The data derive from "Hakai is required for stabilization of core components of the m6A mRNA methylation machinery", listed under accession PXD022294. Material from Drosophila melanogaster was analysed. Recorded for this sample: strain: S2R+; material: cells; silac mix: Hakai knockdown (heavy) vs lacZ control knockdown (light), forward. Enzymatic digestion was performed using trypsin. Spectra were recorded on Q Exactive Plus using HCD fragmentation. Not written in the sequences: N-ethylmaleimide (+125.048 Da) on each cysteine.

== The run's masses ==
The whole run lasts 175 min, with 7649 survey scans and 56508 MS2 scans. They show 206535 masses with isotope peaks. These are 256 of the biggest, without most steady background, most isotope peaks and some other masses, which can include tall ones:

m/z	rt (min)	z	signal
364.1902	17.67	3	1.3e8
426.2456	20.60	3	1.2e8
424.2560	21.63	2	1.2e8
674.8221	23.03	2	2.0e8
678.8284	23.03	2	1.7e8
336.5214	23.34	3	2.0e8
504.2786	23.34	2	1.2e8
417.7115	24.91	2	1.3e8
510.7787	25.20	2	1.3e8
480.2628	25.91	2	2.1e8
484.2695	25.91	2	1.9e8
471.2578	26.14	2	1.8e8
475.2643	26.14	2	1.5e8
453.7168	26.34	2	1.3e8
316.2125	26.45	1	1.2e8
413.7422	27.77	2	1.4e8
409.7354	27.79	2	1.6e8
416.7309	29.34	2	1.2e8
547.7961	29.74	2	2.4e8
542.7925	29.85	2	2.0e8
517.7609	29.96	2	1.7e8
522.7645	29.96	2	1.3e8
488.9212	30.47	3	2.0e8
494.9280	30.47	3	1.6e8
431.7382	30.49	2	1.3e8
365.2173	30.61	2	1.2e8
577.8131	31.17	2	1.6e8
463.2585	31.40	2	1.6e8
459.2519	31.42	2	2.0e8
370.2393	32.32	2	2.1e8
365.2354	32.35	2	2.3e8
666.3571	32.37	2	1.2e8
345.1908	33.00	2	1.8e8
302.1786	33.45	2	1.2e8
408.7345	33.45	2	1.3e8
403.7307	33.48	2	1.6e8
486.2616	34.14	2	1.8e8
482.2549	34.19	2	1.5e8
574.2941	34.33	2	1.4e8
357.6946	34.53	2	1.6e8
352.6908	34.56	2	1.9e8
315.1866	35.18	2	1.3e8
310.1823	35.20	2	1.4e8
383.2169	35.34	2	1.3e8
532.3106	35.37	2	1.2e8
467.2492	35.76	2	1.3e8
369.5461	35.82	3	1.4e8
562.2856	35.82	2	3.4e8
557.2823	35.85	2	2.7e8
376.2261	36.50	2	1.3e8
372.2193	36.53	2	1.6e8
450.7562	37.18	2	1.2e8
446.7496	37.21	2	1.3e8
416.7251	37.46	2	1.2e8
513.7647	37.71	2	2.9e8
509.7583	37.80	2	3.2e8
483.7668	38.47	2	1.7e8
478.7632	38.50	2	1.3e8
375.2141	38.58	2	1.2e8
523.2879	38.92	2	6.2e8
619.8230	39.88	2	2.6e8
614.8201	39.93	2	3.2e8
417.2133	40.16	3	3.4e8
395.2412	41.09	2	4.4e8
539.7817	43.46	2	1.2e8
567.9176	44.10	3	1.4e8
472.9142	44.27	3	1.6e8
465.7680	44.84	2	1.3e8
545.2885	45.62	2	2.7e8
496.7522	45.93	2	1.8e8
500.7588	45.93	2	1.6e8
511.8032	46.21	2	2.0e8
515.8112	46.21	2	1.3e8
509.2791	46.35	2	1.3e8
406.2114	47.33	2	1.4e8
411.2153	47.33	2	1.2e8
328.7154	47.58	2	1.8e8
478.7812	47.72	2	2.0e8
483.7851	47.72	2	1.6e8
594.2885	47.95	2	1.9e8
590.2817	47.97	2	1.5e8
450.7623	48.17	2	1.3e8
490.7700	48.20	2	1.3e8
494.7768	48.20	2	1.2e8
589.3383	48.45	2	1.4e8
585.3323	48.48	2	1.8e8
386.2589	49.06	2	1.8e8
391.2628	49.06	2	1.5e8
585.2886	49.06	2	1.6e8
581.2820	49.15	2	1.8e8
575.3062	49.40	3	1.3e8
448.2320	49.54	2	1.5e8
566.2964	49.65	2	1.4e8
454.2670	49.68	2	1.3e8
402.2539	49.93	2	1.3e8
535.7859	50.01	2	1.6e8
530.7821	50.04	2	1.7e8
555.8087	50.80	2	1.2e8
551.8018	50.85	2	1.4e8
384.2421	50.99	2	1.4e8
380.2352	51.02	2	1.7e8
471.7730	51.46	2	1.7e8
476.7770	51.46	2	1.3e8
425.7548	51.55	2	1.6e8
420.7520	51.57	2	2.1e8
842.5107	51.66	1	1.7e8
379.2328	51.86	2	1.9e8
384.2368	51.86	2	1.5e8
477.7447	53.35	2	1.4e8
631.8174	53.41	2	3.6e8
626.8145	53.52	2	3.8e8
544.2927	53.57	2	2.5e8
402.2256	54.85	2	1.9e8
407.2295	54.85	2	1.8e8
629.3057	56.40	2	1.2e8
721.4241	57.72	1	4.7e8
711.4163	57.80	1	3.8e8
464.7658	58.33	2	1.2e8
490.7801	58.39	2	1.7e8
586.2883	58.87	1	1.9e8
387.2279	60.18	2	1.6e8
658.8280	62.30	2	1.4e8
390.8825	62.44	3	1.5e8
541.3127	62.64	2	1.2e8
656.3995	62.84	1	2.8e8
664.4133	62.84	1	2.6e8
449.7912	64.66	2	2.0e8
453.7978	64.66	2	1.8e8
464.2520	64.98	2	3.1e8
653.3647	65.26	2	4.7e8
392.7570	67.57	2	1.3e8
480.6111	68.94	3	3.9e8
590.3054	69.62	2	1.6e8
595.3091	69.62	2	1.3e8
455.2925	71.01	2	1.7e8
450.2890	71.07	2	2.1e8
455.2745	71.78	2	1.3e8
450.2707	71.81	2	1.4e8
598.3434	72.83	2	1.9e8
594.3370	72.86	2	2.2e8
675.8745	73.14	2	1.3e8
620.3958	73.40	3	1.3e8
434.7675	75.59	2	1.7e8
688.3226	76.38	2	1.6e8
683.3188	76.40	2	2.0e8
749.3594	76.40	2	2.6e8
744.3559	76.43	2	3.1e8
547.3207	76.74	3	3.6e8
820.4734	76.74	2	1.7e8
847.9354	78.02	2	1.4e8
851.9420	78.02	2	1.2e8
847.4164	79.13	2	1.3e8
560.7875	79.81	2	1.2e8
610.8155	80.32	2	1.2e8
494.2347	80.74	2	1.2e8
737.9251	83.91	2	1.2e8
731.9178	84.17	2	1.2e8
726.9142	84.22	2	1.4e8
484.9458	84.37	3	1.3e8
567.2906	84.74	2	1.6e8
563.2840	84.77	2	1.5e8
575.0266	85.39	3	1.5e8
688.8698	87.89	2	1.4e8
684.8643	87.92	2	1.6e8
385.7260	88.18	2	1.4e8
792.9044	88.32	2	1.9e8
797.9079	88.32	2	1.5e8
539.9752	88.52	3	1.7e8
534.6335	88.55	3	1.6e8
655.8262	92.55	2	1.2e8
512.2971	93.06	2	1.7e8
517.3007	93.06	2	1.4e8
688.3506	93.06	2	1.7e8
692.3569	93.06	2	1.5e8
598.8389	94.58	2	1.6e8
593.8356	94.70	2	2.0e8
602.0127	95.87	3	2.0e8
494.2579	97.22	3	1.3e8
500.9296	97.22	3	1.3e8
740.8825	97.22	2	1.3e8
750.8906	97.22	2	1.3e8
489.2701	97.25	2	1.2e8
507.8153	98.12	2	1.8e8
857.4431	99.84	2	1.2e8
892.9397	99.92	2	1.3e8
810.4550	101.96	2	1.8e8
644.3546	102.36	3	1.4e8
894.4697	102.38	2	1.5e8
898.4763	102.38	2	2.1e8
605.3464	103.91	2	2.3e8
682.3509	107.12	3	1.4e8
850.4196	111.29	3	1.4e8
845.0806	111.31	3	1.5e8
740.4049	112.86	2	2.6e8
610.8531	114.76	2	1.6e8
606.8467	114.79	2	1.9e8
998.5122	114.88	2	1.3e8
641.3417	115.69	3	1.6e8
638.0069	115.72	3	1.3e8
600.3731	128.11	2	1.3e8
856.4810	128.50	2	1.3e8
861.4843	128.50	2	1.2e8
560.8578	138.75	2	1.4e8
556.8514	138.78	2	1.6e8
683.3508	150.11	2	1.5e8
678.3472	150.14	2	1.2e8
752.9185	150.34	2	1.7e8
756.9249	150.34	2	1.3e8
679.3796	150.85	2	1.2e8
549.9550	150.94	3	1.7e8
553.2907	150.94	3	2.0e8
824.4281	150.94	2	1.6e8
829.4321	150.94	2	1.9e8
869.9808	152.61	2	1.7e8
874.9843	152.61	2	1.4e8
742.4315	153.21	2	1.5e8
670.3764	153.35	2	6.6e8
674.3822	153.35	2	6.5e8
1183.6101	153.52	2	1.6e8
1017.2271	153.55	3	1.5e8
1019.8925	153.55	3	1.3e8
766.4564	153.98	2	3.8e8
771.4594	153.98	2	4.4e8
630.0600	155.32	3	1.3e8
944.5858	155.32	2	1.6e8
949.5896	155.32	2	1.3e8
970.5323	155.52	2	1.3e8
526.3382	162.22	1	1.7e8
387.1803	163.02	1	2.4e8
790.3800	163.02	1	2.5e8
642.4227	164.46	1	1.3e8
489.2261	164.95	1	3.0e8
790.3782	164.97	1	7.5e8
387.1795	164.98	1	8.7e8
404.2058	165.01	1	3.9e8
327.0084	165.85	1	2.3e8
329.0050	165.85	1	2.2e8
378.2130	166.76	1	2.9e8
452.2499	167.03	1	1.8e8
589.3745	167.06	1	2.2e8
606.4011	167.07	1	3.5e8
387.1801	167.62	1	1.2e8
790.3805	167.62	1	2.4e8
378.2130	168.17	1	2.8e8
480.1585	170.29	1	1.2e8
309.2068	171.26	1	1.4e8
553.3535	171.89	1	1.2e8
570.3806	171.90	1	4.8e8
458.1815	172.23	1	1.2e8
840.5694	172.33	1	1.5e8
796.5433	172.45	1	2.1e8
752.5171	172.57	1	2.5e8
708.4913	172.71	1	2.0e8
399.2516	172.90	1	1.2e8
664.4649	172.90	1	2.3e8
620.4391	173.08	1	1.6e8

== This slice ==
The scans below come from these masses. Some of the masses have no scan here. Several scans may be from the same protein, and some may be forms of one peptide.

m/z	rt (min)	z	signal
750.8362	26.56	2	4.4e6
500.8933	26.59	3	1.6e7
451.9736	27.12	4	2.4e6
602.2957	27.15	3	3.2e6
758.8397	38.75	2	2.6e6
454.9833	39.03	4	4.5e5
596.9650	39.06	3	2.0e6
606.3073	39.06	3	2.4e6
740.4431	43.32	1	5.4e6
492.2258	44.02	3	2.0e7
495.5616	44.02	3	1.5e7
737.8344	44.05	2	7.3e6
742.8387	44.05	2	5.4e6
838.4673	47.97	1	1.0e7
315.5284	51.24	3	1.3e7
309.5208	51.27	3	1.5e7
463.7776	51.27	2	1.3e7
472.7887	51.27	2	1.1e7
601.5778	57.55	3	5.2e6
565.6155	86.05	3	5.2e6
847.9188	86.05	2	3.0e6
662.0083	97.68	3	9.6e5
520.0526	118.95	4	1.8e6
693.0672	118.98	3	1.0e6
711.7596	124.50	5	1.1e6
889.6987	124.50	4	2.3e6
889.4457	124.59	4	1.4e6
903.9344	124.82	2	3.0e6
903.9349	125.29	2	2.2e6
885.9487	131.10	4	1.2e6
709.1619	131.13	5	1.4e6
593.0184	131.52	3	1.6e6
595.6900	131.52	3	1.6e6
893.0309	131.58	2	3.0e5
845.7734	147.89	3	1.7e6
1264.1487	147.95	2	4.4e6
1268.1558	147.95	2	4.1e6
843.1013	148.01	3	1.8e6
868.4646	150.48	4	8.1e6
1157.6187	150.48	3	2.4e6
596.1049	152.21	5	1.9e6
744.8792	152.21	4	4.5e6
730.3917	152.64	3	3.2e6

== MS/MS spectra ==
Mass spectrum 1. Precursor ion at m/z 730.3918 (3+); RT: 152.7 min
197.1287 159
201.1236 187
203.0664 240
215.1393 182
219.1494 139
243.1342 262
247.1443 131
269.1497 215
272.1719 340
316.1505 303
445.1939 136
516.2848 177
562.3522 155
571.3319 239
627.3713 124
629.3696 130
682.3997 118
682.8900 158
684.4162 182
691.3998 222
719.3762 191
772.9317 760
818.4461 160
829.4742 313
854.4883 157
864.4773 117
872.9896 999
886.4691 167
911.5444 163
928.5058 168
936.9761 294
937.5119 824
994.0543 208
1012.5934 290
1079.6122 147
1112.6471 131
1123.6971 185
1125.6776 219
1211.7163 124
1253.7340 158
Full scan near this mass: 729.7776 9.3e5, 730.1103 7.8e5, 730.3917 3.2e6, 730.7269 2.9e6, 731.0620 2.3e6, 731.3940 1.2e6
Peak identities:
ion	m/z
int(LT-H2O)	197.1287
int(SL)	201.1236
b2+	203.0664
int(LT)	215.1393
int(IE)	243.1342
y2+	272.1719
b3+	316.1505
b4+	445.1939
y5+	571.3319
y11++	627.3713
y12-H2O++	682.3997
y12-NH3++	682.8900
y6+	684.4162
y12++	691.3998
y13++	772.9317
y14++	829.4742
y15-NH3++	864.4773
y15++	872.9896
y8+	911.5444
y16-H2O++	928.5058
y16++	937.5119
y17++	994.0543
y9+	1012.5934
y10+	1125.6776
y11+	1253.7340
Proposed peptide: SDIESLYQQLTNLINGKPR
ID confidence: 0.99

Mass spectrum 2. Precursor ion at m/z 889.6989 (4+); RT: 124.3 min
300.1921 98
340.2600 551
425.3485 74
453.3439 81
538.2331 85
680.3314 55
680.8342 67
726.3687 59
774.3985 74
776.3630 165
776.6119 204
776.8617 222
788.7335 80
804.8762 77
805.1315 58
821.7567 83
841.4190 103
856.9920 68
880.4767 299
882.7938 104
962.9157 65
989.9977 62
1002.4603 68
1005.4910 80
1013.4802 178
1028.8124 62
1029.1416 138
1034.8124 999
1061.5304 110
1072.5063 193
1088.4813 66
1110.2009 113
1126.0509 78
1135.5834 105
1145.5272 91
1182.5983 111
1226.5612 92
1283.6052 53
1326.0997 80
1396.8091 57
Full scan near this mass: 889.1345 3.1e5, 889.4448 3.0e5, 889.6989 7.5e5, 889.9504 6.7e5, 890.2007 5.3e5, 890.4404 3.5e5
Peak identities:
ion	m/z
b3+	340.2600
a4+	425.3485
b4+	453.3439
y3+	538.2331
y15++	962.9157
y24+++	1002.4603
y25+++	1034.8124
y26+++	1072.5063
y27+++	1110.2009
Proposed peptide: LILLPNQINVHFIDKDGKETYM[+15.9949]TTTDYCK with an M+1 precursor
ID confidence: 0.55
Also possible: anything else, 0.45

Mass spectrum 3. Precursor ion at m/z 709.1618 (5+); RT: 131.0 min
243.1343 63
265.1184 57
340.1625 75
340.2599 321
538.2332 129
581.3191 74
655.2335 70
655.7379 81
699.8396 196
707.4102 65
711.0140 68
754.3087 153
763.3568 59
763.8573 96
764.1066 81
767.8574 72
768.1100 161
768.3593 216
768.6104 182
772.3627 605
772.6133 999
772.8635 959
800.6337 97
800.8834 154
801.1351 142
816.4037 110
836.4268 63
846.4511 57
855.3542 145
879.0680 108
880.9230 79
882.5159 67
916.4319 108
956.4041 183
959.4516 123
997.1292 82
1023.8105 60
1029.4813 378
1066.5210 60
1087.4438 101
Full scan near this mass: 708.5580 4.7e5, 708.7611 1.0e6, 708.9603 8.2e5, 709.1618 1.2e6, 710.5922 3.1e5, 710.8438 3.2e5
Peak identities:
ion	m/z
int(PNQ)	340.1625
b3+	340.2599
y3+	538.2332
y5+	754.3087
y6+	855.3542
y22+++	916.4319
y7+	956.4041
y24+++	997.1292
y25+++	1029.4813
y8+	1087.4438
Proposed peptide: LILLPNQINVHFIDKDGKETYMTTTDYCK with an M+3 precursor
ID confidence: 0.85
Also possible: anything else, 0.15

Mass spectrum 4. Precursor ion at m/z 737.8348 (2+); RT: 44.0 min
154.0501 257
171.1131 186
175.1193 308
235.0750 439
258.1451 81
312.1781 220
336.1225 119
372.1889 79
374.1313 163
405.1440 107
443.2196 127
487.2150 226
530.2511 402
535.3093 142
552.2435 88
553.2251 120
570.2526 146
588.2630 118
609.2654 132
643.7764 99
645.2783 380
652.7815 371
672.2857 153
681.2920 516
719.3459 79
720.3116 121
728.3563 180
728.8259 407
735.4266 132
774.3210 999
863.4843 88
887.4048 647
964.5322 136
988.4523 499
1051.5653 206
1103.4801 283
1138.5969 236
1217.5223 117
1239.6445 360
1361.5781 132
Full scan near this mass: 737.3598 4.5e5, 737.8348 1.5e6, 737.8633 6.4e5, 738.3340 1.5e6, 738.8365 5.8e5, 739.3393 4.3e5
Peak identities:
ion	m/z
b2+	171.1131
y1+	175.1193
b3+	258.1451
y2+	312.1781
b4+	372.1889
int(GSND)	374.1313
y3+	443.2196
b5+	487.2150
y4+	530.2511
y9++	552.2435
b6-H2O+	570.2526
b6+	588.2630
y10++	609.2654
y11-H2O++	643.7764
y5+	645.2783
y11++	652.7815
y12-H2O++	672.2857
y12++	681.2920
parent-H2O++	728.8259
y6+	774.3210
y7+	887.4048
y8+	988.4523
y9+	1103.4801
y10+	1217.5223
y12+	1361.5781
Proposed peptide: IGSNDTIEDSMHR
ID confidence: 0.99

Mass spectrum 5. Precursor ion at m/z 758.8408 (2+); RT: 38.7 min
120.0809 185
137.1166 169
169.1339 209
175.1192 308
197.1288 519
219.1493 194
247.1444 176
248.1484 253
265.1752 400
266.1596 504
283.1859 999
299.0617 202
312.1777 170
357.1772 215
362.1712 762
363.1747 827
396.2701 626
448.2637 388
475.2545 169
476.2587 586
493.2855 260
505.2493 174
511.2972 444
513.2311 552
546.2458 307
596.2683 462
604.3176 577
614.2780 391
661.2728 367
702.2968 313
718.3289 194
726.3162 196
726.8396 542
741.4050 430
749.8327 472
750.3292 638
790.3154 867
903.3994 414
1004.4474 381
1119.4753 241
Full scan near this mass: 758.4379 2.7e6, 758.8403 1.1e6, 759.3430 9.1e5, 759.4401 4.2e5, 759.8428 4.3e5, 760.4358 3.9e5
Peak identities:
ion	m/z
a2+	169.1339
y1+	175.1192
b2+	197.1288
y2+	312.1777
b5+	513.2311
y4+	546.2458
b6-H2O+	596.2683
b6+	614.2780
y5+	661.2728
y6-CH4SO+	726.3162
parent-CH4SO++	726.8396
parent-H2O++	749.8327
parent-NH3++	750.3292
y6+	790.3154
y7+	903.3994
y8+	1004.4474
y9+	1119.4753
Proposed peptide: [+26.0157]-IGSNDTIEDSM[+15.9949]HR
ID confidence: 0.70
Also possible: anything else, 0.30

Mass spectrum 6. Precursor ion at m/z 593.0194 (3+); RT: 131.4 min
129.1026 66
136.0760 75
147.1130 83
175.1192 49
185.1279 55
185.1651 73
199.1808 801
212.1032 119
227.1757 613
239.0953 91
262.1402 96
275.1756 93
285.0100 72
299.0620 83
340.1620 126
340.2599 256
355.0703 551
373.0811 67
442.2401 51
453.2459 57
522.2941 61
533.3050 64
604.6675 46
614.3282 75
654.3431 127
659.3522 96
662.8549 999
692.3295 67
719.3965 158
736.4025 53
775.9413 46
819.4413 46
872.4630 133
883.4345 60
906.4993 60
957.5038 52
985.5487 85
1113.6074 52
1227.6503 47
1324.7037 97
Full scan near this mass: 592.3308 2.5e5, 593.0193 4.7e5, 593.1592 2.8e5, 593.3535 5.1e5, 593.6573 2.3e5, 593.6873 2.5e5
Peak identities:
ion	m/z
y1-H2O+	129.1026
y1+	147.1130
a2+	199.1808
int(PN)	212.1032
b2+	227.1757
y2+	262.1402
int(PNQ)	340.1620
b3+	340.2599
int(LPNQ)	453.2459
y4+	522.2941
y10++	614.3282
y11-NH3++	654.3431
y5+	659.3522
y11++	662.8549
y12++	719.3965
y13++	775.9413
y7+	872.4630
y8+	985.5487
y9+	1113.6074
y10+	1227.6503
y11+	1324.7037
Proposed peptide: LILLPNQINVHFIDK
ID confidence: 0.99

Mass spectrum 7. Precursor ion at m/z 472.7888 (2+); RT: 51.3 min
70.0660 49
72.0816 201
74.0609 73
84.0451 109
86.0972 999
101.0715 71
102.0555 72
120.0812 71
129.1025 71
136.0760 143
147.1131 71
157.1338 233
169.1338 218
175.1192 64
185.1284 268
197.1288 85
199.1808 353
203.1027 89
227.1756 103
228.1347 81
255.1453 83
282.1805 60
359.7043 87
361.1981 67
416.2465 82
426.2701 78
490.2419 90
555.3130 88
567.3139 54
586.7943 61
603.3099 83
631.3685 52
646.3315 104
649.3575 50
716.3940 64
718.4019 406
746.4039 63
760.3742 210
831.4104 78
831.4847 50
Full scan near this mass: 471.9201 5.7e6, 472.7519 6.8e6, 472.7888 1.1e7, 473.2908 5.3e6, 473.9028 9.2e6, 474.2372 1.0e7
Peak identities:
ion	m/z
immonium L/I	86.0972
immonium F	120.0812
immonium Y	136.0760
y1+	185.1284
a2+	199.1808
b2+	227.1756
y5++	359.7043
y6++	416.2465
y4+	631.3685
y5+	718.4019
y6+	831.4847
Proposed peptide: LLSYFK[+8.0142]R[+10.0083]
ID confidence: 0.98

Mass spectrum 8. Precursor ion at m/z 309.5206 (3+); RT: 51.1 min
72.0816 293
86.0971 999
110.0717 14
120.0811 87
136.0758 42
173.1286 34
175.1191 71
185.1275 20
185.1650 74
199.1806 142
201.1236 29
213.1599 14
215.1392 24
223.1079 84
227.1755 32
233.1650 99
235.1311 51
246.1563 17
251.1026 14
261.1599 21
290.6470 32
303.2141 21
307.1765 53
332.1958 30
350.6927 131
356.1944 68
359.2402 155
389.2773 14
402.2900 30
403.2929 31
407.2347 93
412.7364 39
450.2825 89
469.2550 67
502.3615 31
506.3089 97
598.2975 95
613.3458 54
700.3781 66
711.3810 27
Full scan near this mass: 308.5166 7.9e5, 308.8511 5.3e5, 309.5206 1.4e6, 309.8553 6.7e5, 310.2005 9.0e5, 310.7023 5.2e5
Compared with scan 7, this peptide measures about 18.02 Da lighter. The peaks in common include that scan's b2+. Shifted by that mass, divided by the ion's charge: scan 7's y4+ to 613.3458, y5+ to 700.3781, y5++ to 350.6927, y6++ to 407.2347.
Peak identities:
ion	m/z
immonium L/I	86.0971
immonium F	120.0811
immonium Y	136.0758
int(LS-CO)	173.1286
y1+	175.1191
a2+	199.1806
int(LS)	201.1236
int(SY-CO)	223.1079
b2+	227.1755
int(SY)	251.1026
y2+	303.2141
y4++	307.1765
y5++	350.6927
y6++	407.2347
y3+	450.2825
y4+	613.3458
y5+	700.3781
Proposed peptide: LLSYFKR
ID confidence: 0.99

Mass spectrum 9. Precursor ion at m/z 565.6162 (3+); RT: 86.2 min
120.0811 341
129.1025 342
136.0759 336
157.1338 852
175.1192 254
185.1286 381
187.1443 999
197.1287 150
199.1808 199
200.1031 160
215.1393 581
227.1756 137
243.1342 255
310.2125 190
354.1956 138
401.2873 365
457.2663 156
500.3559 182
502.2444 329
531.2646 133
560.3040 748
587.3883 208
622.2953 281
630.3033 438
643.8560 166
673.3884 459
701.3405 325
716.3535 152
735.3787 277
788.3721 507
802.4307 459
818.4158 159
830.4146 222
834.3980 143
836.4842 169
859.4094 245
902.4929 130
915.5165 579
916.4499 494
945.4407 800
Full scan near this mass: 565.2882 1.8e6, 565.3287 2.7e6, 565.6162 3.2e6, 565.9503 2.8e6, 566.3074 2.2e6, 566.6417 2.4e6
Peak identities:
ion	m/z
y1+	175.1192
y3+	502.2444
b6+	622.2953
y4+	630.3033
y5+	701.3405
b7+	735.3787
y6+	788.3721
b8-H2O+	818.4158
y7+	859.4094
Proposed peptide: ANLHDAITASAQVCR
ID confidence: 0.99

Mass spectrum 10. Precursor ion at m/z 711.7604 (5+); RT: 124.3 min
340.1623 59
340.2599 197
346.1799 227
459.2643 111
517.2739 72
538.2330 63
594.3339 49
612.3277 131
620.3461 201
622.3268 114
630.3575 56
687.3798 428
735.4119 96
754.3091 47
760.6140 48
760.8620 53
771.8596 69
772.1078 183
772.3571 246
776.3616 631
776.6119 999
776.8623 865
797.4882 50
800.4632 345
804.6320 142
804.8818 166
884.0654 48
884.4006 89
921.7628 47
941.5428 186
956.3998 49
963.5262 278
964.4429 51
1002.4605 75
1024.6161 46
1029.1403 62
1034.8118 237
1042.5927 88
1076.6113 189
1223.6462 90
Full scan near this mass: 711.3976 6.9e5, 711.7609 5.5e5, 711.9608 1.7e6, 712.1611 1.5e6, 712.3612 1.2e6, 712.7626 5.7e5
Peak identities:
ion	m/z
b3+	340.2599
y3+	538.2330
y5+	754.3091
y21+++	884.0654
y21+++ iso1	884.4006
y22+++	921.7628
y7+	956.3998
y23+++	964.4429
y24+++	1002.4605
y25+++	1034.8118
Proposed peptide: LILLPNQINVHFIDKDGKETYM[+15.9949]TTTDYCK
ID confidence: 0.90
Likely co-fragmented peptide: VVM[+15.9949]LYLGLDNIR/2 at m/z 711.40, with b3+ 346.1799, b4+ 459.2643, y4+ 517.2739, b5+ 622.3268, y5+ 630.3575, y6+ 687.3798, b6+ 735.4119, y7+ 800.4632, y8+ 963.5262, y9+ 1076.6113, y10+ 1223.6462

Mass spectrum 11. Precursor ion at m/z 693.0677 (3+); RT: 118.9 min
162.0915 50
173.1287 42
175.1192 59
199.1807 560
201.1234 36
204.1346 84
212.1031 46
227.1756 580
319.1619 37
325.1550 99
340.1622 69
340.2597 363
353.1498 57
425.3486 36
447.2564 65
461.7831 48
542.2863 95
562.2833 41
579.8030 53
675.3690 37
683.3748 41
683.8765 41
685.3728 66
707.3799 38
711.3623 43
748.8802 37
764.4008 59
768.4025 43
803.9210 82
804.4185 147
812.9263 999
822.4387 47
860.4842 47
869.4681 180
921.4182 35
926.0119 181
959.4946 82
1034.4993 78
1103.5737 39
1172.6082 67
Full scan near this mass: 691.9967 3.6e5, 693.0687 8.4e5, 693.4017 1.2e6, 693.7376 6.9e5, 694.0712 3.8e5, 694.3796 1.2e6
Compared with scan 6, this peptide measures about 300.14 Da heavier. Recurring here: scan 6's b2+ and b3+. Shifted by that mass: scan 6's y1+ to 447.2564 (y4+ here), y2+ to 562.2833 (y5+ here), y4+ to 822.4387 (y7+ here), y5+ to 959.4946 (y8+ here), y7+ to 1172.6082 (y10+ here).
Peak identities:
ion	m/z
a2+	199.1807
y2+	204.1346
int(PN)	212.1031
b2+	227.1756
y3+	319.1619
int(PNQ)	340.1622
b3+	340.2597
y4+	447.2564
y5+	562.2833
y6+	675.3690
y12++	707.3799
y13++	764.4008
y14-H2O++	803.9210
y7-H2O+	804.4185
y14++	812.9263
y7+	822.4387
y15++	869.4681
y16++	926.0119
y8+	959.4946
y10+	1172.6082
Proposed peptide: LILLPNQINVHFIDKDGK
ID confidence: 0.99

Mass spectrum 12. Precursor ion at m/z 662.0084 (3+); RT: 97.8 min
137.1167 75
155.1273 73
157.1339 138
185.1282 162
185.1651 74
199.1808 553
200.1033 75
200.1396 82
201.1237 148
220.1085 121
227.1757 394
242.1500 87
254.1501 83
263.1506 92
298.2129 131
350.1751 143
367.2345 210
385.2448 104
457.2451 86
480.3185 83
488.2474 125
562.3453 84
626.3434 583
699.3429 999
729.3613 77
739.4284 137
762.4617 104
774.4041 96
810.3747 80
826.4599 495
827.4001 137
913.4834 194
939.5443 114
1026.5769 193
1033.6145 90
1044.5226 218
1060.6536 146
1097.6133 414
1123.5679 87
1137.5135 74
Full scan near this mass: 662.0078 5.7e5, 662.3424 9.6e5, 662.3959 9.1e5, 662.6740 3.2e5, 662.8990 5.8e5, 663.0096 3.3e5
Peak identities:
ion	m/z
y6++	350.1751
b9++	457.2451
y4+	488.2474
y6+	699.3429
b7+	729.3613
y7-NH3+	810.3747
y7+	827.4001
b9+	913.4834
b10+	1044.5226
Proposed peptide: KPAADM[+15.9949]VIAMLQPNPESR
ID confidence: 0.90

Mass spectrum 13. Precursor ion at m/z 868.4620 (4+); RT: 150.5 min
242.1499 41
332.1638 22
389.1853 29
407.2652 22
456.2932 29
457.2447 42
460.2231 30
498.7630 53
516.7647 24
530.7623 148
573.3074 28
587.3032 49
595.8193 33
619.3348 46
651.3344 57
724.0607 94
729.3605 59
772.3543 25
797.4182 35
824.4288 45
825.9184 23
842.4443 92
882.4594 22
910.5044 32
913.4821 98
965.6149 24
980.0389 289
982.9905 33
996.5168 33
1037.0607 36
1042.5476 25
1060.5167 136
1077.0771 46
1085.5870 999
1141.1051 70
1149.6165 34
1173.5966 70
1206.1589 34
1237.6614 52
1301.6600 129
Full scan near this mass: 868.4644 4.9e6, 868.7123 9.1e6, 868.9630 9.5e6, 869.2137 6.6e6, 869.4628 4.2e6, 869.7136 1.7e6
Compared with scan 12, the neutral mass is about 1486.82 Da heavier. Recurring here: scan 12's b7+, b9+ and b9++.
Peak identities:
ion	m/z
int(LQ)	242.1499
int(IAM[+15.9949])	332.1638
int(M[+15.9949]LQ)	389.1853
y3+	407.2652
b9++	457.2447
int(AM[+15.9949]LQ)	460.2231
b10++	530.7623
b11++	587.3032
b12++	651.3344
y19+++	724.0607
b7+	729.3605
y6+	797.4182
b8-H2O+	824.4288
b8+	842.4443
y7+	910.5044
b9+	913.4821
y17++	980.0389
b18-NH3++	982.9905
b10-CH4SO+	996.5168
y18++	1037.0607
b10+	1060.5167
y19-NH3++	1077.0771
y19++	1085.5870
y20-NH3++	1141.1051
y20++	1149.6165
b11+	1173.5966
y21++	1206.1589
b12-CH4SO+	1237.6614
b12+	1301.6600
Proposed peptide: KPAADM[+15.9949]VIAM[+15.9949]LQPNPESRPAIGQLLNFEFLK
ID confidence: 0.90

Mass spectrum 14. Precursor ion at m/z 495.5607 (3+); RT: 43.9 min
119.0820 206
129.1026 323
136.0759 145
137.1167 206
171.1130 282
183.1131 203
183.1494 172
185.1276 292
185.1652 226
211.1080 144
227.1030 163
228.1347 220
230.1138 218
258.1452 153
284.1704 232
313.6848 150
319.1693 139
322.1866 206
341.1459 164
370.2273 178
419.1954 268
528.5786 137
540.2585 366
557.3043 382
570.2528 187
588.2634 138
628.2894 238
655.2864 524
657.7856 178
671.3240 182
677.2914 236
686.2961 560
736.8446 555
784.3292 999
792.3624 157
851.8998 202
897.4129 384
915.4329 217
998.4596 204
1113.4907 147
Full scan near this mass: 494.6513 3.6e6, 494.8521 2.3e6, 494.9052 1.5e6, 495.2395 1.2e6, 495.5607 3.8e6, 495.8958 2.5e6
Against scan 4, this peptide measures about 10.01 Da heavier. Recurring here: scan 4's b2+, b3+ and b6+. Moved by the same mass: scan 4's y1+ to 185.1276, y2+ to 322.1866, y4+ to 540.2585, y5+ to 655.2864, y6+ to 784.3292.
Peak identities:
ion	m/z
b2+	171.1130
y1+	185.1276
b3+	258.1452
y2+	322.1866
y4+	540.2585
b6-H2O+	570.2528
b6+	588.2634
y5+	655.2864
y11++	657.7856
y12-H2O++	677.2914
y12++	686.2961
y6+	784.3292
y7+	897.4129
y8+	998.4596
y9+	1113.4907
Proposed peptide: IGSNDTIEDSMHR[+10.0083]
ID confidence: 0.99

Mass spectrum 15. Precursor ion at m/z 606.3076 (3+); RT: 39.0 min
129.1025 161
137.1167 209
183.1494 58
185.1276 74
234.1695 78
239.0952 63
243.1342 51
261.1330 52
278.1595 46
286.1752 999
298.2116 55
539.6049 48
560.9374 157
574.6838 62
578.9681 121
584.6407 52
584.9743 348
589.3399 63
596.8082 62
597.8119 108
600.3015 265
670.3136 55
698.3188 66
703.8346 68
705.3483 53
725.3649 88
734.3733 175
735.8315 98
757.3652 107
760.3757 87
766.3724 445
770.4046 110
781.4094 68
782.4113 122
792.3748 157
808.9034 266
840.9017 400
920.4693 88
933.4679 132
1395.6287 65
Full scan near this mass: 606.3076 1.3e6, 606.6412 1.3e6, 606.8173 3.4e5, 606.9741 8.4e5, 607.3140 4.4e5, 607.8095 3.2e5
Peak identities:
ion	m/z
y1+	185.1276
b2+	234.1695
y2+	286.1752
y14+++	560.9374
parent-CH4SO+++	584.9743
parent-H2O+++	600.3015
y11++	670.3136
y12-CH4SO++	703.8346
y12++	735.8315
b13-H2O++	757.3652
y13-CH4SO++	760.3757
b13++	766.3724
y13++	792.3748
y14-CH4SO++	808.9034
y14++	840.9017
Proposed peptide: K[+8.0142]PLMEM[+15.9949]NGIR[+10.0083]PDDTR[+10.0083]
ID confidence: 0.85
Also possible: anything else, 0.15

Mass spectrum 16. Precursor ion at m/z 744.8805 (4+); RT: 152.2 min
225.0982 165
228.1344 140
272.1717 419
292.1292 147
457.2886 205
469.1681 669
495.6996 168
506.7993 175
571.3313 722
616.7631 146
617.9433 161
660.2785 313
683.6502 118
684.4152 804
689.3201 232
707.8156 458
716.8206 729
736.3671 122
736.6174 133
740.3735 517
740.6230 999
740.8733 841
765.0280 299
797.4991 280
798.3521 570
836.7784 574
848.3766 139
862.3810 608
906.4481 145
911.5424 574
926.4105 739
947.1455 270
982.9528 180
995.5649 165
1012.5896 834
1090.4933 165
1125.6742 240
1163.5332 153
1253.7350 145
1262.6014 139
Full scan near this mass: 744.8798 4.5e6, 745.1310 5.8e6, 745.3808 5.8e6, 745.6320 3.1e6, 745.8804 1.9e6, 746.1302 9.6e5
Relative to scan 1, this peptide measures about 787.34 Da heavier. Recurring here: scan 1's y2+, y5+, y6+, y8+, y9+, y10+ and y11+.
Peak identities:
ion	m/z
b2+	225.0982
int(NL)	228.1344
y2+	272.1717
int(YQ)	292.1292
y4+	457.2886
b4+	469.1681
b8++	495.6996
y9++	506.7993
y5+	571.3313
b10++	616.7631
b15+++	617.9433
b11++	660.2785
y6+	684.4152
b17+++	689.3201
b12-H2O++	707.8156
b12++	716.8206
parent-H2O++++	740.3735
parent-NH3++++	740.6230
parent-NH3++++ iso1	740.8733
b19+++	765.0280
y7+	797.4991
b13++	798.3521
y21+++	836.7784
b14++	862.3810
y8+	911.5424
b15++	926.4105
y24+++	947.1455
b16++	982.9528
y9-NH3+	995.5649
y9+	1012.5896
b18++	1090.4933
y10+	1125.6742
y11+	1253.7350
Proposed peptide: HSEDYRSDIESLYQQLTNLINGKPR
ID confidence: 0.99

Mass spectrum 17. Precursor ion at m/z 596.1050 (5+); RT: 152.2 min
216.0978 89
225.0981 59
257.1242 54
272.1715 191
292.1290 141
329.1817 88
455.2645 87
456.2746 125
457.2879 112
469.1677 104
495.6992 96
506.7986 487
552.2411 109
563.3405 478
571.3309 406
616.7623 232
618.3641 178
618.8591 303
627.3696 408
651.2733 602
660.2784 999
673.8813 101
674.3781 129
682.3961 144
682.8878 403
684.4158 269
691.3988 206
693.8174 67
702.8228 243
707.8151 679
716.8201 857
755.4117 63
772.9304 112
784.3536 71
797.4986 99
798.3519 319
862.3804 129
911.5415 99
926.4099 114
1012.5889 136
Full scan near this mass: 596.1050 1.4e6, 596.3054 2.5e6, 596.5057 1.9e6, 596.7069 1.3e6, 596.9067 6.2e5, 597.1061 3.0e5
Same neutral mass as scan 16, in a different charge state and at about the same time. The peaks in common include that scan's y2+, y4+, y5+, y6+, y7+, y8+, y9+ and y9++.
Peak identities:
ion	m/z
int(TN)	216.0978
b2+	225.0981
int(QQ)	257.1242
y2+	272.1715
int(YQ)	292.1290
int(LTN)	329.1817
int(NLIN)	455.2645
y8++	456.2746
y4+	457.2879
b4+	469.1677
b8++	495.6992
y9++	506.7986
b9++	552.2411
y10++	563.3405
y5+	571.3309
b10++	616.7623
y11-H2O++	618.3641
y11-NH3++	618.8591
y11++	627.3696
b11-H2O++	651.2733
b11++	660.2784
y12-H2O++	682.3961
y12-NH3++	682.8878
y6+	684.4158
y12++	691.3988
b12-H2O++	707.8151
b12++	716.8201
y13++	772.9304
y7+	797.4986
b13++	798.3519
b14++	862.3804
y8+	911.5415
b15++	926.4099
y9+	1012.5889
Proposed peptide: HSEDYRSDIESLYQQLTNLINGKPR
ID confidence: 0.99

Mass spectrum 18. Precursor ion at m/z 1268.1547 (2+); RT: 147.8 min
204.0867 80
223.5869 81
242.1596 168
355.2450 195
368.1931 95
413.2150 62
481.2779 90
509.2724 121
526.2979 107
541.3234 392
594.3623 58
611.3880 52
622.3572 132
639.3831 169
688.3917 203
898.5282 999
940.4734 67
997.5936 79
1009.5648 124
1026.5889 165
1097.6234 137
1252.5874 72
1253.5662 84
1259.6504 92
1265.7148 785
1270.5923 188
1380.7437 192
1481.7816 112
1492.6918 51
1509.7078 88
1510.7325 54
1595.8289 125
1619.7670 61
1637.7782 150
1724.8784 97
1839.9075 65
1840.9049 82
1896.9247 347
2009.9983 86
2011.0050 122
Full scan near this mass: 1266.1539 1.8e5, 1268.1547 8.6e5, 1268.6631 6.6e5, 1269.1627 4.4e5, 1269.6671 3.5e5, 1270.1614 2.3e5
Peak identities:
ion	m/z
y2+	242.1596
y3+	355.2450
int(PAAQ)	368.1931
int(LQGN)	413.2150
b5-NH3+	509.2724
b5+	526.2979
y4+	541.3234
a6+	611.3880
b6-NH3+	622.3572
b6+	639.3831
y5+	688.3917
y7+	898.5282
b9+	940.4734
y8-NH3+	1009.5648
y8+	1026.5889
y9+	1097.6234
b12-H2O+	1252.5874
b12-NH3+	1253.5662
parent-NH3++	1259.6504
y11+	1265.7148
b12+	1270.5923
y12+	1380.7437
y13+	1481.7816
b15-NH3+	1492.6918
b15+	1509.7078
y14+	1595.8289
b16-H2O+	1619.7670
b16+	1637.7782
y15+	1724.8784
y16+	1839.9075
y16+ iso1	1840.9049
y17+	1896.9247
y18+	2009.9983
y18+ iso1	2011.0050
Proposed peptide: ILQGNLGDENTDPAAQPLFWISK[+8.0142]
ID confidence: 0.99

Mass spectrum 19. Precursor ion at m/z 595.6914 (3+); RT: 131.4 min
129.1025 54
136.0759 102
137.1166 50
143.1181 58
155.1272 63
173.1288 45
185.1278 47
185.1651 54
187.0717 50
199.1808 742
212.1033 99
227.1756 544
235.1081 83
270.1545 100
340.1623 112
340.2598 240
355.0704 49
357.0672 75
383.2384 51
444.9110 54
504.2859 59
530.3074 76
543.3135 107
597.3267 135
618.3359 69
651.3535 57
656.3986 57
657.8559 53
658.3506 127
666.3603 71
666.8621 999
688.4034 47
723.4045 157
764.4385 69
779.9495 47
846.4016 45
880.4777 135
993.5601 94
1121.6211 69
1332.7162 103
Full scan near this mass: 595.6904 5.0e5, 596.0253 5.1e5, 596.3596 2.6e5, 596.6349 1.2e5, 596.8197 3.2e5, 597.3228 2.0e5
Against scan 6, this peptide measures about 8.02 Da heavier. Recurring here: scan 6's b2+ and b3+. Moved by the same mass: that scan's y1+ to 155.1272, y2+ to 270.1545, y4+ to 530.3074, y7+ to 880.4777, y8+ to 993.5601.
Peak identities:
ion	m/z
y1-H2O+	137.1166
y1+	155.1272
a2+	199.1808
int(PN)	212.1033
b2+	227.1756
y2+	270.1545
int(PNQ)	340.1623
b3+	340.2598
y3+	383.2384
y4+	530.3074
y10++	618.3359
y11-H2O++	657.8559
y11-NH3++	658.3506
int(PNQINV)	666.3603
y11++	666.8621
y12++	723.4045
y13++	779.9495
y7+	880.4777
y8+	993.5601
y9+	1121.6211
y11+	1332.7162
Proposed peptide: LILLPNQINVHFIDK[+8.0142]
ID confidence: 0.99

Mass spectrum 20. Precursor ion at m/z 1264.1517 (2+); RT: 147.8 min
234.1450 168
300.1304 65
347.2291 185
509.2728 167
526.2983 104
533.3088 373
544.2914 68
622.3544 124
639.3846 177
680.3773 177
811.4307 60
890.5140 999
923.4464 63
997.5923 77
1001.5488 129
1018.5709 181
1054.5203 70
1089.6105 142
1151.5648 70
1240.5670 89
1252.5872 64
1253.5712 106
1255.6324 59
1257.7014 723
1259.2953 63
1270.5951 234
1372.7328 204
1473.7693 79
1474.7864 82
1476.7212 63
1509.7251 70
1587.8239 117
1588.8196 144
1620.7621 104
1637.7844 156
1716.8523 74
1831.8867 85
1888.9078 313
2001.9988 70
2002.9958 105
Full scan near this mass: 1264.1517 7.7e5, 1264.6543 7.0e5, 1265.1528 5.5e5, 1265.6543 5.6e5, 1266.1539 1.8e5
Compared with scan 18, this peptide measures about 8.01 Da lighter. Shared peaks include scan 18's b5+, b6+, b12+, b15+ and b16+. Shifted by that mass: that scan's y3+ to 347.2291, y4+ to 533.3088, y5+ to 680.3773, y7+ to 890.5140, y8+ to 1018.5709.
Peak identities:
ion	m/z
y2+	234.1450
int(QGN)	300.1304
y3+	347.2291
b5-NH3+	509.2728
b5+	526.2983
y4+	533.3088
int(PLFW)	544.2914
b6-NH3+	622.3544
b6+	639.3846
y5+	680.3773
b8+	811.4307
y7+	890.5140
b9-NH3+	923.4464
y8-NH3+	1001.5488
y8+	1018.5709
b10+	1054.5203
y9+	1089.6105
b12-H2O+	1252.5872
b12-NH3+	1253.5712
parent-NH3++	1255.6324
y11+	1257.7014
b12+	1270.5951
y12+	1372.7328
y13+	1473.7693
b15+	1509.7251
y14+	1587.8239
y14+ iso1	1588.8196
b16-NH3+	1620.7621
b16+	1637.7844
y15+	1716.8523
y16+	1831.8867
y17+	1888.9078
y18+	2001.9988
y18+ iso1	2002.9958
Proposed peptide: ILQGNLGDENTDPAAQPLFWISK
ID confidence: 0.99

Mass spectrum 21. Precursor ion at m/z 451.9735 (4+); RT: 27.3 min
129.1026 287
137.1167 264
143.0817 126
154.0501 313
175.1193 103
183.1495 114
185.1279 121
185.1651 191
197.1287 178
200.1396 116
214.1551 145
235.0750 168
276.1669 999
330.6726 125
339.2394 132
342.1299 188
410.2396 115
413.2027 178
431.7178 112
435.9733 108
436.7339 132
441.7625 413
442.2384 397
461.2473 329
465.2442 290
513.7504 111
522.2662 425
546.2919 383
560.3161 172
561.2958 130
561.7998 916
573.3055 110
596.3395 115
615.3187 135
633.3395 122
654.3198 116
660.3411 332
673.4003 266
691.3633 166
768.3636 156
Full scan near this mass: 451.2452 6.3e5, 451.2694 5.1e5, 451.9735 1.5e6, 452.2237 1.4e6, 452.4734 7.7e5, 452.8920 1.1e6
Peak identities:
ion	m/z
y1+	175.1193
y2+	276.1669
b3+	339.2394
parent-CH4SO++++	435.9733
y7++	436.7339
y8++	465.2442
y9-NH3++	513.7504
y9++	522.2662
b5+	615.3187
Proposed peptide: KPLM[+15.9949]EM[+15.9949]NGIRPDDTR
ID confidence: 0.99

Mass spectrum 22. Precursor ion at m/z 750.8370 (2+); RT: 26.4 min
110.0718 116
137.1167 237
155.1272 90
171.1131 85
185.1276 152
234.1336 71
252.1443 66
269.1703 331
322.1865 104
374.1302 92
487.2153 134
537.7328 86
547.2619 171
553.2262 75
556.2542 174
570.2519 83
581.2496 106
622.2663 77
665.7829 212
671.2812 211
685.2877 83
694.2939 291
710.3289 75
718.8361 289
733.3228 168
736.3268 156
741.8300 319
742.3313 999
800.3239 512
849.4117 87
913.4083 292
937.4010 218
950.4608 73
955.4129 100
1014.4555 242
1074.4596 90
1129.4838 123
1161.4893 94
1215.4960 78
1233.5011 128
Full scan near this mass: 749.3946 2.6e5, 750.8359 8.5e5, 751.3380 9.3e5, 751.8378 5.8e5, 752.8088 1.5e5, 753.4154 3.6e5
Relative to scan 14, this peptide measures about 16.00 Da heavier. Recurring here: scan 14's b2+, y1+ and y2+. Moved by the same mass: that scan's y4+ to 556.2542, y5+ to 671.2812, y6+ to 800.3239, y7+ to 913.4083, y8+ to 1014.4555.
Peak identities:
ion	m/z
immonium H	110.0718
b2+	171.1131
y1+	185.1276
y2+	322.1865
int(GSND)	374.1302
b5+	487.2153
y4+	556.2542
b6-H2O+	570.2519
y10++	622.2663
y11++	665.7829
y5+	671.2812
y12-H2O++	685.2877
y12++	694.2939
parent-CH4SO++	718.8361
y6-CH4SO+	736.3268
parent-H2O++	741.8300
y6+	800.3239
y7-CH4SO+	849.4117
y7+	913.4083
y8-CH4SO+	950.4608
y8+	1014.4555
y9+	1129.4838
Proposed peptide: IGSNDTIEDSM[+15.9949]HR[+10.0083]
ID confidence: 0.99

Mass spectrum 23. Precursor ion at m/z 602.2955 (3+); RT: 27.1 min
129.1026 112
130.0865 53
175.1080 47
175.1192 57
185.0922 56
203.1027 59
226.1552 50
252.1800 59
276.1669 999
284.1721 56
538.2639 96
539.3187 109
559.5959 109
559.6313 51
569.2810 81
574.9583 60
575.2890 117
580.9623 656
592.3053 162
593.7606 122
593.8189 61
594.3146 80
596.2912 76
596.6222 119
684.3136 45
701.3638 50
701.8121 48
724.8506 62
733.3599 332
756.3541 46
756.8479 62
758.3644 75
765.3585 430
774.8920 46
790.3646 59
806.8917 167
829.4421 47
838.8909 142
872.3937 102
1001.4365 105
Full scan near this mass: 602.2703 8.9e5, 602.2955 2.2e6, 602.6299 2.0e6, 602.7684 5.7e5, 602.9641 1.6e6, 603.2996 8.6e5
Peak identities:
ion	m/z
y1+	175.1192
b2+	226.1552
y2+	276.1669
y14+++	559.5959
parent-CH4SO+++	580.9623
parent-H2O+++	596.2912
parent-NH3+++	596.6222
b13-H2O++	756.3541
b13-NH3++	756.8479
y13-CH4SO++	758.3644
b13++	765.3585
y13++	790.3646
y14-CH4SO++	806.8917
y14++	838.8909
Proposed peptide: KPLM[+15.9949]EM[+15.9949]NGIRPDDTR
ID confidence: 0.90

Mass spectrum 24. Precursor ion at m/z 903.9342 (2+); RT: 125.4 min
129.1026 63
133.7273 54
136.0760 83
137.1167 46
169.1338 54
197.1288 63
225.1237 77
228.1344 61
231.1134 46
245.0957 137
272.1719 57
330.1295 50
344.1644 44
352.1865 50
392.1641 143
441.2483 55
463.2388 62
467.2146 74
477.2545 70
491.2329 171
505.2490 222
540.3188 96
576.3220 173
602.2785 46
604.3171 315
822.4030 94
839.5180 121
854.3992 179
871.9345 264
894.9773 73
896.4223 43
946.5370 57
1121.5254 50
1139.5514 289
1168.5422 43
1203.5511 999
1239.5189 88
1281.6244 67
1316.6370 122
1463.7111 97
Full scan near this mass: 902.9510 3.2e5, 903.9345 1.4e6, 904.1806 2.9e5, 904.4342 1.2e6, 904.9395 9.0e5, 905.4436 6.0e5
Peak identities:
ion	m/z
a2+	169.1338
b2+	197.1288
int(PM[+15.9949])	245.0957
y2+	272.1719
b3+	344.1644
int(PM[+15.9949]F)	392.1641
a4+	463.2388
b4+	491.2329
int(PM[+15.9949]FL)	505.2490
b5-CH4SO+	540.3188
a5+	576.3220
y10++	602.2785
b5+	604.3171
y14-CH4SO++	822.4030
y14++	854.3992
parent-CH4SO++	871.9345
y10-CH4SO+	1139.5514
y10+	1203.5511
y11+	1316.6370
y12+	1463.7111
Proposed peptide: VPM[+15.9949]FLPSSCLTM[+15.9949]APR
ID confidence: 0.90

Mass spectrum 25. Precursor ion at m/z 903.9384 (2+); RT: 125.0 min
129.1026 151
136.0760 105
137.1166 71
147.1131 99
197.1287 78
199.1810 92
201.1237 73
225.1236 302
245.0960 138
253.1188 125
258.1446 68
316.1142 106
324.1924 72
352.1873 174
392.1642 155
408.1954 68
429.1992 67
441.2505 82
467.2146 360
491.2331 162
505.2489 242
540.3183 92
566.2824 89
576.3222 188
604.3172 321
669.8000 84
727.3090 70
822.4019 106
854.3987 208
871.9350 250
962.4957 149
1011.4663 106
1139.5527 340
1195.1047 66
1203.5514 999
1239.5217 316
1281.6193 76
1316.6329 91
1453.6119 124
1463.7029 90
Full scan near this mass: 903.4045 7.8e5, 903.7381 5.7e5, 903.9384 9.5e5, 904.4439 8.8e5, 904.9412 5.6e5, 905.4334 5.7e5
Same precursor as scan 24 and at about the same time. The peaks in common include scan 24's b2+, b4+, b5+, y10+, y11+, y12+ and y14++.
Peak identities:
ion	m/z
b2+	197.1287
int(PM[+15.9949]F)	392.1642
int(M[+15.9949]FL)	408.1954
b4+	491.2331
int(PM[+15.9949]FL)	505.2489
b5-CH4SO+	540.3183
a5+	576.3222
b5+	604.3172
y14-CH4SO++	822.4019
y14++	854.3987
parent-CH4SO++	871.9350
y10-CH4SO+	1139.5527
y10+	1203.5514
y11+	1316.6329
y12+	1463.7029
Proposed peptide: VPM[+15.9949]FLPSSCLTM[+15.9949]APR
ID confidence: 0.90

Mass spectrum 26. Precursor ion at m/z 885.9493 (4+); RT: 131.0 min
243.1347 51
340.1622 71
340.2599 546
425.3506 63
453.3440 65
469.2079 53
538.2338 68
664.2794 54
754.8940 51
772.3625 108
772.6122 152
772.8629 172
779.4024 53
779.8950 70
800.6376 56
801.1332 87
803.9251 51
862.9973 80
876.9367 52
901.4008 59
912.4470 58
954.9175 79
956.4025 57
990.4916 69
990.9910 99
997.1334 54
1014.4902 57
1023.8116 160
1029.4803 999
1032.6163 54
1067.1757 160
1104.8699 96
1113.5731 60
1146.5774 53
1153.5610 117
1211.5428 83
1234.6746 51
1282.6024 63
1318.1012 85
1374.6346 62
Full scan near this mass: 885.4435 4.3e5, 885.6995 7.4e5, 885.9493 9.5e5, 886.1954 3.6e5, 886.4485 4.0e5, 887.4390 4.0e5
Peak identities:
ion	m/z
int(PNQ)	340.1622
b3+	340.2599
a4+	425.3506
b4+	453.3440
y3+	538.2338
y26++++	800.6376
y15++	954.9175
y7+	956.4025
y24+++	997.1334
y25+++	1029.4803
y26+++	1067.1757
y27+++	1104.8699
Proposed peptide: LILLPNQINVHFIDKDGKETYMTTTDYCK with an M+2 precursor
ID confidence: 0.70
Also possible: LILLPNQIN[+0.9840]VHFIDKDGKETYMTTTDYCK with an M+1 precursor, 0.15; anything else, 0.15

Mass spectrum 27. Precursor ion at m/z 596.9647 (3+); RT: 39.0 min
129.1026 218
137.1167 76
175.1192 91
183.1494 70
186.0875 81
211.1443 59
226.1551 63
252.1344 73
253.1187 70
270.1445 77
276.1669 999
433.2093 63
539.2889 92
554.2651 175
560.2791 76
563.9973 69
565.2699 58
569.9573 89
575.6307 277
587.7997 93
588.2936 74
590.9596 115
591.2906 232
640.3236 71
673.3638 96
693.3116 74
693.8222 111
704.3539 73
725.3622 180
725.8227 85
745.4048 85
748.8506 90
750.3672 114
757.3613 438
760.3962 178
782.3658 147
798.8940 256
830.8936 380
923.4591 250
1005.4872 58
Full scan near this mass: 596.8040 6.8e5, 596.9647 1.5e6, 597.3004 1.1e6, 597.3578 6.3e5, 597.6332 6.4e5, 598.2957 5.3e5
Against scan 23, this peptide measures about 15.99 Da lighter. The peaks in common include that scan's b2+, y1+ and y2+. Moved by the same mass, divided by the ion's charge: that scan's b13++ to 757.3613, y13++ to 782.3658, y14++ to 830.8936, y14+++ to 554.2651.
Peak identities:
ion	m/z
y1+	175.1192
int(PL-CO)	183.1494
int(PL)	211.1443
b2+	226.1551
y2+	276.1669
y14+++	554.2651
parent-CH4SO+++	575.6307
parent-H2O+++	590.9596
parent-NH3+++	591.2906
y12-CH4SO++	693.8222
y12++	725.8227
b13-NH3++	748.8506
y13-CH4SO++	750.3672
b13++	757.3613
y13++	782.3658
y14-CH4SO++	798.8940
y14++	830.8936
Proposed peptide: KPLMEM[+15.9949]NGIRPDDTR
ID confidence: 0.50
Also possible: KPLM[+15.9949]EMNGIRPDDTR, 0.40

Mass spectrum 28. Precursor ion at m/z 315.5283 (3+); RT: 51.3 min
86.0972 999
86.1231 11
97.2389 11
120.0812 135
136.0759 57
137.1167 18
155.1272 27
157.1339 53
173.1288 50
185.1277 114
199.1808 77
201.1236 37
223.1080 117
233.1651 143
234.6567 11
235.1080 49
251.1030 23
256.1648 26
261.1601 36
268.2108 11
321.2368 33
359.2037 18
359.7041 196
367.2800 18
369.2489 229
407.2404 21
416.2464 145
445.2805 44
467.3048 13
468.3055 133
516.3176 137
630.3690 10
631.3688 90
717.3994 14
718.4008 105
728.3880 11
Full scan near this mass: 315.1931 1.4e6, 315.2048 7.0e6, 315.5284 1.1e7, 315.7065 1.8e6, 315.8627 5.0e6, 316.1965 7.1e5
The same neutral mass as scan 7, in a different charge state and at about the same time. Recurring here: that scan's y1+, y4+, y5+, y5++ and y6++.
Peak identities:
ion	m/z
immonium L/I	86.0972
immonium F	120.0812
immonium Y	136.0759
int(LS-CO)	173.1288
y1+	185.1277
a2+	199.1808
int(LS)	201.1236
int(SY-CO)	223.1080
y3++	234.6567
int(SY)	251.1030
y2+	321.2368
y5++	359.7041
y6-H2O++	407.2404
y6++	416.2464
y3+	468.3055
y4+	631.3688
y5+	718.4008
Proposed peptide: LLSYFK[+8.0142]R[+10.0083]
ID confidence: 0.99

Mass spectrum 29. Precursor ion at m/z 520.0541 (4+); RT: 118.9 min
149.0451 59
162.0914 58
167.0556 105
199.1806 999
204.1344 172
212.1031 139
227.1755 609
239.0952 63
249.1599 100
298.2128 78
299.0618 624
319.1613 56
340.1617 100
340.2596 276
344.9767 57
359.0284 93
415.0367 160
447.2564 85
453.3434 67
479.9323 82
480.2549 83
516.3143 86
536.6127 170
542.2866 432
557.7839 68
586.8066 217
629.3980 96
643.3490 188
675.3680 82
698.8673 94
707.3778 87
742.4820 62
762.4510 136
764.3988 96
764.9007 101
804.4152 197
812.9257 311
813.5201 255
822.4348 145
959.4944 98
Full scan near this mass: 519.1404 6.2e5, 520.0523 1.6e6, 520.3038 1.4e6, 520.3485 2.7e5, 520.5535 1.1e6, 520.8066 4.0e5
Same neutral mass as scan 11, at another charge and at about the same time. The peaks in common include scan 11's y3+, y4+, y6+, y7+, y8+, y12++, y13++ and y14++.
Peak identities:
ion	m/z
a2+	199.1806
y2+	204.1344
int(PN)	212.1031
b2+	227.1755
y3+	319.1613
int(PNQ)	340.1617
b3+	340.2596
y4+	447.2564
b4+	453.3434
y8++	480.2549
y14+++	542.2866
y10++	586.8066
y11++	643.3490
y6+	675.3680
y12-NH3++	698.8673
y12++	707.3778
y13++	764.3988
y13++ iso1	764.9007
y14++	812.9257
y7+	822.4348
y8+	959.4944
Proposed peptide: LILLPNQINVHFIDKDGK
ID confidence: 0.99

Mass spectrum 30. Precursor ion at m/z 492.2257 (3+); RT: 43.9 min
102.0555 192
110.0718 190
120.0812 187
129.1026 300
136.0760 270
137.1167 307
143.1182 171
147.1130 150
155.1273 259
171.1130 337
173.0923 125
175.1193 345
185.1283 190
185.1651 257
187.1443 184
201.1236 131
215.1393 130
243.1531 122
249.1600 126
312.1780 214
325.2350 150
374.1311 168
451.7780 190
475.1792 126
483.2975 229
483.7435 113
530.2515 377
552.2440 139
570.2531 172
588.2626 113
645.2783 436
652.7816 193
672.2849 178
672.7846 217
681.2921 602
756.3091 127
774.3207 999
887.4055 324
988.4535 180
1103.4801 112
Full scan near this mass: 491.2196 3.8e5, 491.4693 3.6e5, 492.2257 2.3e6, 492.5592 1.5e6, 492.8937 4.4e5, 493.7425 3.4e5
Same neutral mass as scan 4, in a different charge state and at about the same time. Shared peaks include scan 4's y5+, y6+, y7+, y8+, y9+, y9++, y11++ and y12++.
Peak identities:
ion	m/z
immonium E	102.0555
immonium H	110.0718
a2+	143.1182
b2+	171.1130
y1+	175.1193
int(TI-CO)	187.1443
int(TI)	215.1393
y2+	312.1780
int(GSND)	374.1311
y4+	530.2515
y9++	552.2440
b6-H2O+	570.2531
b6+	588.2626
y5+	645.2783
y11++	652.7816
y12-H2O++	672.2849
y12-NH3++	672.7846
y12++	681.2921
y6-H2O+	756.3091
y6+	774.3207
y7+	887.4055
y8+	988.4535
y9+	1103.4801
Proposed peptide: IGSNDTIEDSMHR
ID confidence: 0.99

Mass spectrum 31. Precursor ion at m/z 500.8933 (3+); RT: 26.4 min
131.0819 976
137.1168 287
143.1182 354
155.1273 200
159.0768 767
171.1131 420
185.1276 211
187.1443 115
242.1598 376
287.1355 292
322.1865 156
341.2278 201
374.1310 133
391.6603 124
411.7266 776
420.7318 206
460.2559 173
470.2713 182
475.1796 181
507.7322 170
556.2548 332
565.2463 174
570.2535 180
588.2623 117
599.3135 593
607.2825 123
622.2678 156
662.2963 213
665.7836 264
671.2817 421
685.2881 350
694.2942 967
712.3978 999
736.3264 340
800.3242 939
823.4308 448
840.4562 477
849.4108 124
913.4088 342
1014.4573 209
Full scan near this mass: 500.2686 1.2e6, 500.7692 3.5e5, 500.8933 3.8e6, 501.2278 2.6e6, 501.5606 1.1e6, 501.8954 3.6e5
The same neutral mass as scan 22, at another charge and at about the same time. Recurring here: that scan's y4+, y5+, y6+, y7+, y8+, y10++, y11++ and y12++.
Peak identities:
ion	m/z
a2+	143.1182
b2+	171.1131
y1+	185.1276
y2+	322.1865
int(GSND)	374.1310
y6-H2O++	391.6603
y8++	507.7322
y4+	556.2548
y9++	565.2463
b6-H2O+	570.2535
b6+	588.2623
y5-CH4SO+	607.2825
y10++	622.2678
y12-CH4SO++	662.2963
y11++	665.7836
y5+	671.2817
y12-H2O++	685.2881
y12++	694.2942
y6-CH4SO+	736.3264
y6+	800.3242
y7-CH4SO+	849.4108
y7+	913.4088
y8+	1014.4573
Proposed peptide: IGSNDTIEDSM[+15.9949]HR[+10.0083]
ID confidence: 0.99

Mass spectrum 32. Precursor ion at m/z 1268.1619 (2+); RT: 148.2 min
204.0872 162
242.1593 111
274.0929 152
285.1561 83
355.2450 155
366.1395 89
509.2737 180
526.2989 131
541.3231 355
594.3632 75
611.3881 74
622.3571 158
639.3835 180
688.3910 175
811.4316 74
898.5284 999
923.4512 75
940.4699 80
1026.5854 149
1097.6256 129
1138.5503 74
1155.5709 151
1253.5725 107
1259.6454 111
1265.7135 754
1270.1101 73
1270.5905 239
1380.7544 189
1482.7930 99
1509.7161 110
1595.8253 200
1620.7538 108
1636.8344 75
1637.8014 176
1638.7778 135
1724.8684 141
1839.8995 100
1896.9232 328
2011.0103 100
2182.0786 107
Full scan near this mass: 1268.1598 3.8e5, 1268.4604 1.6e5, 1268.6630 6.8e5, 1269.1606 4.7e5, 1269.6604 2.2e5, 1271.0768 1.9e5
Same precursor as scan 18 and at about the same time. Recurring here: that scan's y7+, y8+, y9+, y11+, y14+, y15+, y16+ and y17+.
Peak identities:
ion	m/z
y2+	242.1593
int(GNL)	285.1561
y3+	355.2450
b5-NH3+	509.2737
b5+	526.2989
y4+	541.3231
a6+	611.3881
b6-NH3+	622.3571
b6+	639.3835
y5+	688.3910
b8+	811.4316
y7+	898.5284
b9-NH3+	923.4512
b9+	940.4699
y8+	1026.5854
y9+	1097.6256
b11+	1155.5709
b12-NH3+	1253.5725
parent-NH3++	1259.6454
y11+	1265.7135
b12+	1270.5905
b15+	1509.7161
y14+	1595.8253
b16-NH3+	1620.7538
y15+	1724.8684
y16+	1839.8995
y17+	1896.9232
Proposed peptide: ILQGNLGDENTDPAAQPLFWISK[+8.0142]
ID confidence: 0.99

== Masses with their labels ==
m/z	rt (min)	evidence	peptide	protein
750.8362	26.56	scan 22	IGSNDTIEDSM[+15.9949]HR[+10.0083]	polo
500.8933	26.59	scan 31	IGSNDTIEDSM[+15.9949]HR[+10.0083]	polo
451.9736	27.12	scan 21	KPLM[+15.9949]EM[+15.9949]NGIRPDDTR	polo
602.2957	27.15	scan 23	KPLM[+15.9949]EM[+15.9949]NGIRPDDTR	polo
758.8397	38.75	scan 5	[+26.0157]-IGSNDTIEDSM[+15.9949]HR (uncertain)	polo, if the peptide is right
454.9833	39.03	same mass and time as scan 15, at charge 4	K[+8.0142]PLMEM[+15.9949]NGIR[+10.0083]PDDTR[+10.0083]	polo
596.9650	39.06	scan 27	KPLMEM[+15.9949]NGIRPDDTR (site uncertain)	polo
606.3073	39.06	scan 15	K[+8.0142]PLMEM[+15.9949]NGIR[+10.0083]PDDTR[+10.0083]	polo
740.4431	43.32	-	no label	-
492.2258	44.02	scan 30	IGSNDTIEDSMHR	polo
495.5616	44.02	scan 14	IGSNDTIEDSMHR[+10.0083]	polo
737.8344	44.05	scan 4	IGSNDTIEDSMHR	polo
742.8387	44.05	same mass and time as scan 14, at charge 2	IGSNDTIEDSMHR[+10.0083]	polo
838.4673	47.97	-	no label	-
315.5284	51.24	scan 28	LLSYFK[+8.0142]R[+10.0083]	polo
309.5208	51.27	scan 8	LLSYFKR	polo
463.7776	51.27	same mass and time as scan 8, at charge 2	LLSYFKR	polo
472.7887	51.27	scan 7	LLSYFK[+8.0142]R[+10.0083]	polo
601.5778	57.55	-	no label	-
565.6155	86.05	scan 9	ANLHDAITASAQVCR	polo
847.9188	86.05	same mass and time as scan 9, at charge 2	ANLHDAITASAQVCR	polo
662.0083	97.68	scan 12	KPAADM[+15.9949]VIAMLQPNPESR	polo
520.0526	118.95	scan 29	LILLPNQINVHFIDKDGK	polo
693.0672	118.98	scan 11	LILLPNQINVHFIDKDGK	polo
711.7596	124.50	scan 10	LILLPNQINVHFIDKDGKETYM[+15.9949]TTTDYCK	polo
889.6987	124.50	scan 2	LILLPNQINVHFIDKDGKETYM[+15.9949]TTTDYCK with an M+1 precursor (uncertain)	polo, if the peptide is right
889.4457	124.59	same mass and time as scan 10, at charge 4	LILLPNQINVHFIDKDGKETYM[+15.9949]TTTDYCK	polo
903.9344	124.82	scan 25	VPM[+15.9949]FLPSSCLTM[+15.9949]APR	polo
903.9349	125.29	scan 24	VPM[+15.9949]FLPSSCLTM[+15.9949]APR	polo
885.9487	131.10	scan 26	LILLPNQINVHFIDKDGKETYMTTTDYCK with an M+2 precursor (uncertain)	polo
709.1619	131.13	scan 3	LILLPNQINVHFIDKDGKETYMTTTDYCK with an M+3 precursor	polo
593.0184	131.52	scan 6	LILLPNQINVHFIDK	polo
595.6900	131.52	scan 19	LILLPNQINVHFIDK[+8.0142]	polo
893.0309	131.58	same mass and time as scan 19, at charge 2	LILLPNQINVHFIDK[+8.0142]	polo
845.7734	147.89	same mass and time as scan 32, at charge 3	ILQGNLGDENTDPAAQPLFWISK[+8.0142]	polo
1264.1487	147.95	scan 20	ILQGNLGDENTDPAAQPLFWISK	polo
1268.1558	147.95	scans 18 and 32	ILQGNLGDENTDPAAQPLFWISK[+8.0142]	polo
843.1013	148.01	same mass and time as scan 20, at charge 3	ILQGNLGDENTDPAAQPLFWISK	polo
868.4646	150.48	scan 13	KPAADM[+15.9949]VIAM[+15.9949]LQPNPESRPAIGQLLNFEFLK	polo
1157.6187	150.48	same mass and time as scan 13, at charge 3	KPAADM[+15.9949]VIAM[+15.9949]LQPNPESRPAIGQLLNFEFLK	polo
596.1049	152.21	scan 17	HSEDYRSDIESLYQQLTNLINGKPR	polo
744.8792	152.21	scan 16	HSEDYRSDIESLYQQLTNLINGKPR	polo
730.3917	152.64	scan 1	SDIESLYQQLTNLINGKPR	polo

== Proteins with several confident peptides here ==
- Scans 1, 3, 4, 6, 7, 8, 9, 10, 11, 12, 13, 14, 15, 16, 17, 18, 19, 20, 21, 22, 23, 24, 25, 26, 27, 28, 29, 30, 31 and 32: 13 peptides of Serine/threonine-protein kinase polo (polo, P52304). These scans cover residues 248-278, 282-324, 332-394, 423-451 and 459-465 of its 576 residues. Scans 2 and 5 may belong here too.